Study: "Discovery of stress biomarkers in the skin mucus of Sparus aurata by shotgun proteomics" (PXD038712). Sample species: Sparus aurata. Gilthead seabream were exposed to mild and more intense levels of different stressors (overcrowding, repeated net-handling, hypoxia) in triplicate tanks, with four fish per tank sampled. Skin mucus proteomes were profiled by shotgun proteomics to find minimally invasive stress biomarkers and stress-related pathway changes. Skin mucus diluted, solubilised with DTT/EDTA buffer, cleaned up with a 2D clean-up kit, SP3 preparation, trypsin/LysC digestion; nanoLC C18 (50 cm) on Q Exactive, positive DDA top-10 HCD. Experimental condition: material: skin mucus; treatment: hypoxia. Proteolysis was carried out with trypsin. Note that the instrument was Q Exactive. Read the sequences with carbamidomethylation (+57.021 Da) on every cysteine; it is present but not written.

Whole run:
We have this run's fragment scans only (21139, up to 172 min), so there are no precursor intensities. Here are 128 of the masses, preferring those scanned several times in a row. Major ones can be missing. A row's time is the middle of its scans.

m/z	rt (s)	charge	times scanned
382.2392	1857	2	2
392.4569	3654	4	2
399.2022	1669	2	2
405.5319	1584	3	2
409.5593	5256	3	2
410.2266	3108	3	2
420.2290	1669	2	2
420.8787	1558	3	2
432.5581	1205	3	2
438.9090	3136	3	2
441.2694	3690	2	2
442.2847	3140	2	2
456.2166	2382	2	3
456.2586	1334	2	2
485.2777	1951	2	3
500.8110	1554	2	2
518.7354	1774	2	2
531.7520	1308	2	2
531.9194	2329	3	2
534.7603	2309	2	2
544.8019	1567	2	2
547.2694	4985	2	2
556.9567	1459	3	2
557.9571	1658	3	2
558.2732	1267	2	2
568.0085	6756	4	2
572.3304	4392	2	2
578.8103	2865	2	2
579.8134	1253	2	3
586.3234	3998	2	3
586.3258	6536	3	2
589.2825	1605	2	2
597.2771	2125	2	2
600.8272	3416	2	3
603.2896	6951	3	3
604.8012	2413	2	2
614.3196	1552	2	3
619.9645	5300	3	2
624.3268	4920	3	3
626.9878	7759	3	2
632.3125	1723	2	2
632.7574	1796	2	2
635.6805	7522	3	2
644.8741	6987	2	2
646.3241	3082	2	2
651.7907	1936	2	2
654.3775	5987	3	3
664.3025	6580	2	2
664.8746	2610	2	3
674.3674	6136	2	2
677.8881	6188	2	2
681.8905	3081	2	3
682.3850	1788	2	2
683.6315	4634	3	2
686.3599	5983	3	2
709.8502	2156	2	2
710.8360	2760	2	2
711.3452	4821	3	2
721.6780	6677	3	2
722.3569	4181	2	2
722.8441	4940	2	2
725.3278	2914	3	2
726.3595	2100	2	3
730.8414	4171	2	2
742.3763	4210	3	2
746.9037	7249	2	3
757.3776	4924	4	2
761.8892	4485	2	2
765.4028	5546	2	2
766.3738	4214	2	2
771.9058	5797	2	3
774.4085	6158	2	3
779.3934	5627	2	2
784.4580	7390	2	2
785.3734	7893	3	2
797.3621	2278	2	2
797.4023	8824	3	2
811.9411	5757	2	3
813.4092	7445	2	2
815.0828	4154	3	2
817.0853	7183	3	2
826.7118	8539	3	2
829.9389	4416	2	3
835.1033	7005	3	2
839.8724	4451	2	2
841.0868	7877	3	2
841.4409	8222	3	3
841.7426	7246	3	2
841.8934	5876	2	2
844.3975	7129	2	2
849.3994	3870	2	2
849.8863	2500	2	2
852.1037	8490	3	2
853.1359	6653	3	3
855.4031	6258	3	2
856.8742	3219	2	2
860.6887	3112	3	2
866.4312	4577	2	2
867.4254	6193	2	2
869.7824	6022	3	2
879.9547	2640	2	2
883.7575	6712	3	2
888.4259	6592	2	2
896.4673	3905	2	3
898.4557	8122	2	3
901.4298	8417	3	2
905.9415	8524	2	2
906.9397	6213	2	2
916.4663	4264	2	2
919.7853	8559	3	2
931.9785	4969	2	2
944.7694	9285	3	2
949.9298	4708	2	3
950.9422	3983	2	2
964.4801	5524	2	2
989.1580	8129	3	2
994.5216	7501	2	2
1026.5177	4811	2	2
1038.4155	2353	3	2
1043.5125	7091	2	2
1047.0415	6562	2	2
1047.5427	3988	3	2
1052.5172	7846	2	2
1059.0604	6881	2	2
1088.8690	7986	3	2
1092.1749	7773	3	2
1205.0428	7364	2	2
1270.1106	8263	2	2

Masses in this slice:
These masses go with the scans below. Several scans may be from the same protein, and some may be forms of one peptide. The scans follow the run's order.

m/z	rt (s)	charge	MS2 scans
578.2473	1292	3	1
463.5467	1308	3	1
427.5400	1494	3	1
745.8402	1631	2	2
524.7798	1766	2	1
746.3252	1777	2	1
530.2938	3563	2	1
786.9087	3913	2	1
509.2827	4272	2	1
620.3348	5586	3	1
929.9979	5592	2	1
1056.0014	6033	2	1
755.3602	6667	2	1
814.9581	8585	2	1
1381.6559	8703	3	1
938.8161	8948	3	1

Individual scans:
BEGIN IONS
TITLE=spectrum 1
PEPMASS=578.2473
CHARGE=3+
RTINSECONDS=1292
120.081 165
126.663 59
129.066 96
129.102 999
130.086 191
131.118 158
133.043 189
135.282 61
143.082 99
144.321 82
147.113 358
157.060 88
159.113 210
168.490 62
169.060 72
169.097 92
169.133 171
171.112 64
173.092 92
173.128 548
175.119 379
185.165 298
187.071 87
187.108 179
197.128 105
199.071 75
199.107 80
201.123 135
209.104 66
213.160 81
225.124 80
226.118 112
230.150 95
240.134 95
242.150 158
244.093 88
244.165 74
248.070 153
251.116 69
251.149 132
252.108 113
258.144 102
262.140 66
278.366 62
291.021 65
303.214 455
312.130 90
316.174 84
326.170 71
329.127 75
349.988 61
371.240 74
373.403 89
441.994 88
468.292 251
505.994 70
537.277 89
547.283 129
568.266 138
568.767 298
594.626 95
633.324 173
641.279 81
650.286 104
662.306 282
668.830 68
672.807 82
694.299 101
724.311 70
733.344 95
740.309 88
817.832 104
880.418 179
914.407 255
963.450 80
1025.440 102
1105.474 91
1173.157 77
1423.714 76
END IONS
Labelled peaks: y1 at 175.119; y2 at 303.214; y4 at 547.283; y5 at 662.306; y6 at 733.344; y7 at 880.418; y11 2+ at 650.286; b2 at 187.108; y8-CH4SO at 963.450; y11-H2O 2+ at 641.279; b2-H2O at 169.097; b3-H2O at 329.127; a2 at 159.113; immonium F at 120.081; immonium C(cam) at 133.043
ID: VSCSGSQM[Oxidation]FADEDKR, secure, 99%
Source protein: Desmoplakin b (LOC115591463, A0A671W225)

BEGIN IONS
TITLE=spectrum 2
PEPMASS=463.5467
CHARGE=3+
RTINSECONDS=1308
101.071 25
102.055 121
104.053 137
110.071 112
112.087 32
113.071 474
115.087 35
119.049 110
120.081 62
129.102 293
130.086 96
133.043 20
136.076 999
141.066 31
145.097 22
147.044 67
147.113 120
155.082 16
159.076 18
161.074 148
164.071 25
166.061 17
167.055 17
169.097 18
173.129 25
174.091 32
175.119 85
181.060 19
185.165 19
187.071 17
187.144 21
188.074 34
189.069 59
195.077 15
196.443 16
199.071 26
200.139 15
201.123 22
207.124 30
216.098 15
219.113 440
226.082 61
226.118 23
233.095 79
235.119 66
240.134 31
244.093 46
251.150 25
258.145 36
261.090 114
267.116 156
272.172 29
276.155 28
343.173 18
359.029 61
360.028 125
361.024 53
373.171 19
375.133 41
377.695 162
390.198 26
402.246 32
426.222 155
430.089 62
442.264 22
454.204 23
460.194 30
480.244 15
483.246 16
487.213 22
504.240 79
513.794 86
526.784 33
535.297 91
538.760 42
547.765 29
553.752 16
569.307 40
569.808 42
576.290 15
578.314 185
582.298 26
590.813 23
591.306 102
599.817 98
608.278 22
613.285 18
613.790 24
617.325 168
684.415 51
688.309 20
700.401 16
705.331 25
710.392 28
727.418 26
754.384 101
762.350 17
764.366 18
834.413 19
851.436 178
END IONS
Labelled peaks: y1 at 147.113; y2 at 276.155; y3 at 390.198; y4 at 504.240; y5 at 617.325; y6 at 754.384; y6 2+ at 377.695; y7 at 851.436; y7 2+ at 426.222; y8 2+ at 483.246; y9 2+ at 547.765; y10 2+ at 613.285; y1-H2O at 129.102; y1-NH3 at 130.086; y2-H2O at 258.145; y3-NH3 at 373.171; y4-NH3 at 487.213; y7-NH3 at 834.413; y9-H2O 2+ at 538.760; a2 at 267.116; internal MEN at 375.133; internal PHLNN at 576.290; internal PHLNNE at 705.331; immonium E at 102.055; immonium M at 104.053; immonium H at 110.071; immonium Y at 136.076; y10 2+ M+1 at 613.790
ID: YMENPHLNNEK, secure, 99%
Source protein: Methyltransferase-like protein 27 (LOC115591624, A0A671UQD7)

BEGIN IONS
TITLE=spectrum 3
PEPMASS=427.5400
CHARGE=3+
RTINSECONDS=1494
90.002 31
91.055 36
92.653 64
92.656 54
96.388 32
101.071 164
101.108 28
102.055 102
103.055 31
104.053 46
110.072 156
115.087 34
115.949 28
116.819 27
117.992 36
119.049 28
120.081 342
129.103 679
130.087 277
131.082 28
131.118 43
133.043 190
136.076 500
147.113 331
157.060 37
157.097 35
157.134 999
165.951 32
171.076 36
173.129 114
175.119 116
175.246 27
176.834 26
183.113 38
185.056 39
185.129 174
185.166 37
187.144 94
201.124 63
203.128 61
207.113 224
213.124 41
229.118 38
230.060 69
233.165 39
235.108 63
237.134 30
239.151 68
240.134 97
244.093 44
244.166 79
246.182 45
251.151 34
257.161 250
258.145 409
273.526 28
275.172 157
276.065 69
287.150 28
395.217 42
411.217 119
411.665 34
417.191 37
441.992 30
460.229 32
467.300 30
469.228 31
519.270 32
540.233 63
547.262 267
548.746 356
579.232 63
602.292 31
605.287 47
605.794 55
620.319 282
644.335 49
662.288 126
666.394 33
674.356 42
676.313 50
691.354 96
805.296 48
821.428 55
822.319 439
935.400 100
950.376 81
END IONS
Labelled peaks: y1 at 147.113; y2 at 275.172; y5 at 674.356; y6 at 821.428; y6 2+ at 411.217; y8 2+ at 548.746; y9 2+ at 605.287; b2 at 185.129; y1-H2O at 129.103; y1-NH3 at 130.087; y2-H2O at 257.161; y2-NH3 at 258.145; y8-NH3 2+ at 540.233; a2 at 157.134; internal DFRQ at 547.262; internal CDFR at 579.232; immonium Q at 101.071; immonium K at 101.108; immonium F at 120.081; immonium C(cam) at 133.043; y9 2+ M+1 at 605.794
ID: ALCDFRQDQK, secure, 99%
Source protein: Desmoplakin b (LOC115591463, A0A671W225)

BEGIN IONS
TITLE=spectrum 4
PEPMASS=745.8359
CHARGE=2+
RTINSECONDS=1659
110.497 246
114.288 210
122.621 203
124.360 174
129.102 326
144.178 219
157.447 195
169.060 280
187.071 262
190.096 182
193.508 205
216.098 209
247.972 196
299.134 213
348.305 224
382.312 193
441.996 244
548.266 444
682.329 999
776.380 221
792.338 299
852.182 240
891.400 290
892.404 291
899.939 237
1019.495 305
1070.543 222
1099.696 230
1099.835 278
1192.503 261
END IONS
Labelled peaks: y7 at 792.338; y8 at 891.400; b2 at 187.071; y1-H2O at 129.102; b2-H2O at 169.060; y8 M+1 at 892.404
ID: EGINGEVEEESNGK, uncertain, 60%; else something unlisted, uncertain, 40%
Source protein: Protein phosphatase 1G (PPM1G, A0A671YMP4), if the peptide is right

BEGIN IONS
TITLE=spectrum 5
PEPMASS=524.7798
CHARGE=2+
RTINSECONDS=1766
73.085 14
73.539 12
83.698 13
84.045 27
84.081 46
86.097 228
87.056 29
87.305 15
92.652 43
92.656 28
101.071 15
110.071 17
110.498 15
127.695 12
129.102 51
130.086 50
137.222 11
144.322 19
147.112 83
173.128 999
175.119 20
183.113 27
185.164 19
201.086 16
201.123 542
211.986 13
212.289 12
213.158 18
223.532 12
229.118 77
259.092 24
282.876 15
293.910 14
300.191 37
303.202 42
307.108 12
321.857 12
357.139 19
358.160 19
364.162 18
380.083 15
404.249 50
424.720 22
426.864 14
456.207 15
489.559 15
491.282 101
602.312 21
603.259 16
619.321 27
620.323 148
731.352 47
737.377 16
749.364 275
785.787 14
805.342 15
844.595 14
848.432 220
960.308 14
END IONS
Labelled peaks: y1 at 147.112; y3 at 303.202; y4 at 404.249; y5 at 491.282; y6 at 620.323; y7 at 749.364; y8 at 848.432; y8 2+ at 424.720; b2 at 201.123; b3 at 300.191; y1-H2O at 129.102; y1-NH3 at 130.086; y6-H2O at 602.312; y7-H2O at 731.352; b2-H2O at 183.113; a2 at 173.128; internal LV-CO at 185.164; internal LV at 213.158; internal VE at 229.118; internal EE at 259.092; internal VEE at 358.160; immonium E-H2O at 84.045; immonium K-NH3 at 84.081; immonium L/I at 86.097
ID: SLVEESTGVK, secure, 99%
Source protein: Desmoplakin b (LOC115591463, A0A671W225)

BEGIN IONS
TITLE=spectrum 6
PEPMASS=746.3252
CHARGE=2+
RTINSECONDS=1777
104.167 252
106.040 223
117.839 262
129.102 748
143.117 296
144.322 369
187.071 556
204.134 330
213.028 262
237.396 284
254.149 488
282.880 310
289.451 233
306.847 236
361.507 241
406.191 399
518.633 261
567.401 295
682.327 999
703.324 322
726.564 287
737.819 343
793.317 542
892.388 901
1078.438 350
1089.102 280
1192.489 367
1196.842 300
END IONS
Labelled peaks: y2 at 204.134; y4 at 406.191; y7 at 793.317; y8 at 892.388; y10 at 1078.438; y11 at 1192.489; b2 at 187.071; y1-H2O at 129.102; precursor-NH3 2+ at 737.819
ID: EGINGEVEEESN[Deamidated]GK, probable, 95%
Source protein: Protein phosphatase 1G (PPM1G, A0A671YMP4)

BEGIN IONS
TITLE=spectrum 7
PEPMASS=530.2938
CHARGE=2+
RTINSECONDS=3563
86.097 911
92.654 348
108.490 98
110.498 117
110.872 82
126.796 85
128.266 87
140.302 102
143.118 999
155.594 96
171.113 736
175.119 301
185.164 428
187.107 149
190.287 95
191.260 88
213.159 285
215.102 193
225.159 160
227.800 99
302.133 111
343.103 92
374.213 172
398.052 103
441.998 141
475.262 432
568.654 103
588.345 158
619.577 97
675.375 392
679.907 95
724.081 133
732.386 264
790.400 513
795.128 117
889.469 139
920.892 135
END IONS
Labelled peaks: y1 at 175.119; y3 at 374.213; y4 at 475.262; y5 at 588.345; y6 at 675.375; y7 at 790.400; y8 at 889.469; b2 at 171.113; a2 at 143.118; internal LV-CO at 185.164; internal VD-CO at 187.107; internal LV at 213.159; internal VD at 215.102; internal VDS at 302.133; immonium L/I at 86.097
ID: GLVDSITAQR, secure, 99%
Source protein: Desmoplakin b (LOC115591463, A0A671W225)

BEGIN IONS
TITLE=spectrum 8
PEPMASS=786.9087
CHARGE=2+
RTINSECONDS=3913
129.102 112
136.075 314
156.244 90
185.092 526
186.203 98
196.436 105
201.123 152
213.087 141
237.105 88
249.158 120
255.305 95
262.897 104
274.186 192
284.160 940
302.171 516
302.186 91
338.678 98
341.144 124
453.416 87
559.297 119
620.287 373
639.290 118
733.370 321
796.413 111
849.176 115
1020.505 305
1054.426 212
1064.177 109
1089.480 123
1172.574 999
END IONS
Labelled peaks: y6 at 620.287; y7 at 733.370; y11 at 1172.574; b3 at 302.171; y1-H2O at 129.102; b2-H2O at 185.092; b3-H2O at 284.160; internal TV at 201.123; internal PD at 213.087; internal PDQ at 341.144
ID: TTVVPDQVLGTDAEK, probable, 90%
Source protein: Crystallin beta-gamma domain containing 1a (crybg1a, A0A671W128)

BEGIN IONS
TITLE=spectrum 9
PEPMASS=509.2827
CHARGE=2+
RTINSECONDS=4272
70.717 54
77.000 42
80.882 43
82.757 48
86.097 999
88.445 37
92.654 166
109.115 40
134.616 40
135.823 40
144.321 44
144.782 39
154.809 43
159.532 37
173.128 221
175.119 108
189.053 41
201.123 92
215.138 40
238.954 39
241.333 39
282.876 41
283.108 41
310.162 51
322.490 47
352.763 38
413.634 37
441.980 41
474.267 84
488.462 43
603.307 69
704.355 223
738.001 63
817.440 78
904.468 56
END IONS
Labelled peaks: y1 at 175.119; y4 at 474.267; y5 at 603.307; y6 at 704.355; y7 at 817.440; y8 at 904.468; b2 at 201.123; a2 at 173.128; internal IT at 215.138; immonium L/I at 86.097
ID: ISITEALDR, secure, 99%
Source protein: Desmoplakin b (LOC115591463, A0A671W225)

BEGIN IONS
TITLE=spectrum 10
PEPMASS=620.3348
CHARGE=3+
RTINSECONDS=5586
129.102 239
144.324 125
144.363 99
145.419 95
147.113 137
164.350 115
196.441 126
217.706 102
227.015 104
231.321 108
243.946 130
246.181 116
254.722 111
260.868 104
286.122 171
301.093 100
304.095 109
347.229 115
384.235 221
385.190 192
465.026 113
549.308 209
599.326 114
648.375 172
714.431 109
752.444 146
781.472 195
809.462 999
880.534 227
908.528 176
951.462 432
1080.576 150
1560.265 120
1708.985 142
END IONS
Labelled peaks: y1 at 147.113; y2 at 246.181; y3 at 347.229; y5 at 549.308; y6 at 648.375; y9 at 951.462; b3 at 384.235; b7 at 752.444; b8 at 809.462; b9 at 908.528; b11 at 1080.576; y1-H2O at 129.102; a8 at 781.472; a9 at 880.534; internal GDM at 304.095
ID: LNRLPSAGVGDMVMATVK, secure, 99%
Source protein: Large ribosomal subunit protein uL14 (RPL23, A0A671UMH9)

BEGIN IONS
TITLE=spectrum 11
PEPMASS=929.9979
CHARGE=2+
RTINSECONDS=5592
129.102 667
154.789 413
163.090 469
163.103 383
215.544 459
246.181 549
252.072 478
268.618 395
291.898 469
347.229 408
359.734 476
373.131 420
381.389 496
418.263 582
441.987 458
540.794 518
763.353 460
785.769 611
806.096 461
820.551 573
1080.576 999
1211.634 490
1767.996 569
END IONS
Same neutral mass as scan 10, at another charge and at about the same time. Recurring here: scan 10's b11, y2 and y3.
Labelled peaks: y2 at 246.181; y3 at 347.229; y4 at 418.263; b11 at 1080.576; b11 2+ at 540.794; b12 at 1211.634; y1-H2O at 129.102
ID: LNRLPSAGVGDMVMATVK, probable, 90%
Source protein: Large ribosomal subunit protein uL14 (RPL23, A0A671UMH9)

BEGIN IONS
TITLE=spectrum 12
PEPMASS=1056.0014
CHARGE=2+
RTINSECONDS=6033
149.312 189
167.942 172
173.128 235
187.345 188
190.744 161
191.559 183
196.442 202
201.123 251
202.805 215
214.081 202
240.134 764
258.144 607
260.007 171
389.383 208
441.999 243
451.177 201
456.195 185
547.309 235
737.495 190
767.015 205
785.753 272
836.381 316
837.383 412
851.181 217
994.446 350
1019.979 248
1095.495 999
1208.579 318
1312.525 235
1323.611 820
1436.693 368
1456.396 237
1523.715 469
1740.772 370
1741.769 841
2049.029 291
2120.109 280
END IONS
Labelled peaks: y5 at 547.309; y7 at 836.381; y9 at 994.446; y10 at 1095.495; y11 at 1208.579; y12 at 1323.611; y13 at 1436.693; y14 at 1523.715; y16 at 1740.772; b3 at 258.144; b3-H2O at 240.134; internal SL-CO at 173.128; internal SL at 201.123
ID: GSLLGCSIDITSACETEAVK, secure, 99%
Source protein: calpain-2 (LOC115597148, A0A671YQ70)

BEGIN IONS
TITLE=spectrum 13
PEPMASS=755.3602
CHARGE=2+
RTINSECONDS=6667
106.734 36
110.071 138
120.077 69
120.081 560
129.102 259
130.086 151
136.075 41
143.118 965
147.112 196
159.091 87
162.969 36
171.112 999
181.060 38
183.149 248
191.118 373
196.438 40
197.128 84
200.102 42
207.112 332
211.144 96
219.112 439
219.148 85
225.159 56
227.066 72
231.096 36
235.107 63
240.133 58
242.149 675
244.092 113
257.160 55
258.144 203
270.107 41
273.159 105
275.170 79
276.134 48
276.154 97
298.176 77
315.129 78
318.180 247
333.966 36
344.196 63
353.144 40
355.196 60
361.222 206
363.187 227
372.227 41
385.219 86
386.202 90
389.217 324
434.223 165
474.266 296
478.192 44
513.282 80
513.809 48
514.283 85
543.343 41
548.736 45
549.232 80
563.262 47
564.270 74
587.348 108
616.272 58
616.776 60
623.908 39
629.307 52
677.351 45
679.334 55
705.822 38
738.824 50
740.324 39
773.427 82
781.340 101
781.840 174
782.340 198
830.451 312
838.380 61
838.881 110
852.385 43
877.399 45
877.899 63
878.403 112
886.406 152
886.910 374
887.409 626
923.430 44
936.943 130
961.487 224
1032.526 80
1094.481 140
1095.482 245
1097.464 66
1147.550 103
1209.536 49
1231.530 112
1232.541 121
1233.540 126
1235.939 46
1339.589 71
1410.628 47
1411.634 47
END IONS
Labelled peaks: y1 at 147.112; y2 at 275.170; y4 at 474.266; y5 at 587.348; y6 at 773.427; y7 at 830.451; y8 at 961.487; y9 at 1032.526; y10 at 1147.550; b2 at 235.107; b4 at 478.192; b5 at 549.232; y1-H2O at 129.102; y1-NH3 at 130.086; y2-H2O at 257.160; y2-NH3 at 258.144; y3-H2O at 385.219; y3-NH3 at 386.202; y11-H2O 2+ at 629.307; a2 at 207.112; internal QDA at 315.129; immonium F at 120.081; immonium W at 159.091
ID: SFQDAMGWIAQQK, secure, 99%
Source protein: Desmoplakin b (LOC115591463, A0A671W225)

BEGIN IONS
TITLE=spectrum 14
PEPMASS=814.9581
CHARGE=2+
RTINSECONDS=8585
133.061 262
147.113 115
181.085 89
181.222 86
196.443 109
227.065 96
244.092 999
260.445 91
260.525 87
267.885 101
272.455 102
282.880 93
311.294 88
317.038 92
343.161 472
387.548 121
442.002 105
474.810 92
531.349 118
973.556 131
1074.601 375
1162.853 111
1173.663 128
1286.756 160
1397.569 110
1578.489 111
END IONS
Labelled peaks: y1 at 147.113; y5 at 531.349; y9 at 973.556; y10 at 1074.601; y11 at 1173.663; y12 at 1286.756; b2 at 244.092; b3 at 343.161; b2-NH3 at 227.065
ID: DQVLVTDLVDASLLK, secure, 99%
Source protein: Desmoplakin b (LOC115591463, A0A671W225)

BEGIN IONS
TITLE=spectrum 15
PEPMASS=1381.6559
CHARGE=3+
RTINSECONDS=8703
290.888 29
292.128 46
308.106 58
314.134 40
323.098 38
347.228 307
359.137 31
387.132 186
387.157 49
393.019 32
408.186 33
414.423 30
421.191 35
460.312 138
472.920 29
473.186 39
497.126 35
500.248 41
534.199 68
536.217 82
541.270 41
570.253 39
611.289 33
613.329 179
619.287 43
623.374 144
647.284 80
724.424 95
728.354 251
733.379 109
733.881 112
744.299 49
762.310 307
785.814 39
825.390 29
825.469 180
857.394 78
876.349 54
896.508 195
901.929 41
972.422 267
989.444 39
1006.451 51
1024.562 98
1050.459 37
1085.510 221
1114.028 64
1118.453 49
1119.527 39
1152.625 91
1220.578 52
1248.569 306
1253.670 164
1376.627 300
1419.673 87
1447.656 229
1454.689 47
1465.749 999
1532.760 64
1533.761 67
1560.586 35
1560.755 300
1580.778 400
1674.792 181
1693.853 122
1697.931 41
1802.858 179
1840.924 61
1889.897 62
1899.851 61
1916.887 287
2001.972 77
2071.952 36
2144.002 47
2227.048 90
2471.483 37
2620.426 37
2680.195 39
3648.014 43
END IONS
Labelled peaks: y3 at 347.228; y4 at 460.312; y5 at 623.374; y6 at 724.424; y7 at 825.469; y8 at 896.508; y9 at 1024.562; y10 at 1152.625; y11 at 1253.670; y13 at 1465.749; y13 2+ at 733.379; y14 at 1580.778; y15 at 1693.853; y16 at 1840.924; y19 at 2227.048; y19 2+ at 1114.028; b3 at 387.157; b4 at 500.248; b5 at 613.329; b6 at 728.354; b7 at 857.394; b8 at 972.422; b9 at 1085.510; b10 at 1248.569; b11 at 1376.627; b12 at 1447.656; b13 at 1560.755; b14 at 1674.792; b15 at 1802.858; b15 2+ at 901.929; b16 at 1916.887; b16-NH3 at 1899.851; a10 at 1220.578; a12 at 1419.673; a13 at 1532.760; internal YQ at 292.128; internal CF at 308.106; internal PDT at 314.134; internal PEC at 387.132; internal CFL at 421.191; internal IDED at 473.186; internal PECF at 534.199; internal CFLD at 536.217; internal PDTQQ at 570.253; internal PECFL at 647.284; internal PECFLD at 762.310; y13 2+ M+1 at 733.881; a13 M+1 at 1533.761
ID: DRDLIDEDLYQALNQNPECFLDPDTQQATTYISLK, secure, 99%
Source protein: Desmoplakin b (LOC115591463, A0A671W225)

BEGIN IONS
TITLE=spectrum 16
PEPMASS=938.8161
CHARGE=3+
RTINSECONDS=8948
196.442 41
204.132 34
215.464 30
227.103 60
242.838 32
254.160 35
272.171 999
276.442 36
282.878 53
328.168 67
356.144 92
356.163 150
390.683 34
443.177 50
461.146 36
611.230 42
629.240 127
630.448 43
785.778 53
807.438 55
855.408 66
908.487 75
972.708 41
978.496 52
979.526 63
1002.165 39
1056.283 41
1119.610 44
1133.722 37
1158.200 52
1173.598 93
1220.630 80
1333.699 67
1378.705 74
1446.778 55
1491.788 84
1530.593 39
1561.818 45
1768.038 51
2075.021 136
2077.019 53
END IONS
Labelled peaks: y2 at 272.171; y7 at 807.438; y8 at 908.487; y9 at 979.526; y13 at 1378.705; y14 at 1491.788; y22 2+ at 1173.598; b3 at 356.163; y2-H2O at 254.160; a3 at 328.168; internal PE at 227.103; internal PEE at 356.144; internal PEES at 443.177; internal PEESAD at 629.240
ID: [Gln->pyro-Glu]-QMLLPEESADLLLEAQAATGHIIDPR, probable, 90%
Source protein: Desmoplakin b (LOC115591463, A0A671W225)

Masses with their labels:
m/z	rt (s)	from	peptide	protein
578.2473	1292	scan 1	VSCSGSQM[Oxidation]FADEDKR	Desmoplakin b (A0A671W225)
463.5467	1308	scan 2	YMENPHLNNEK	Methyltransferase-like protein 27 (A0A671UQD7)
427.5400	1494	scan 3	ALCDFRQDQK	Desmoplakin b (A0A671W225)
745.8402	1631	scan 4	EGINGEVEEESNGK (uncertain)	PPM1G, if the peptide is right
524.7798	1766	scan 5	SLVEESTGVK	Desmoplakin b (A0A671W225)
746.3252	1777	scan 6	EGINGEVEEESN[Deamidated]GK	PPM1G
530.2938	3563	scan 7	GLVDSITAQR	Desmoplakin b (A0A671W225)
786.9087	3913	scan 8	TTVVPDQVLGTDAEK	crybg1a
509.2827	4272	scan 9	ISITEALDR	Desmoplakin b (A0A671W225)
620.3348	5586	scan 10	LNRLPSAGVGDMVMATVK	RPL23
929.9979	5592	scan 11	LNRLPSAGVGDMVMATVK	RPL23
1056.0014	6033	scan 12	GSLLGCSIDITSACETEAVK	calpain-2 (A0A671YQ70)
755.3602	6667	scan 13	SFQDAMGWIAQQK	Desmoplakin b (A0A671W225)
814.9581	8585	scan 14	DQVLVTDLVDASLLK	Desmoplakin b (A0A671W225)
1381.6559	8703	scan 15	DRDLIDEDLYQALNQNPECFLDPDTQQATTYISLK	Desmoplakin b (A0A671W225)
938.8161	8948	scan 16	[Gln->pyro-Glu]-QMLLPEESADLLLEAQAATGHIIDPR	Desmoplakin b (A0A671W225)

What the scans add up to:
- Scans 1, 3, 5, 7, 9, 13, 14, 15 and 16: 9 peptides of Desmoplakin b (LOC115591463, A0A671W225). These scans cover residues 209-221, 491-500, 618-632, 2013-2038, 3827-3861, 3889-3903, 4435-4453 and 4596-4605 of its 4676 residues.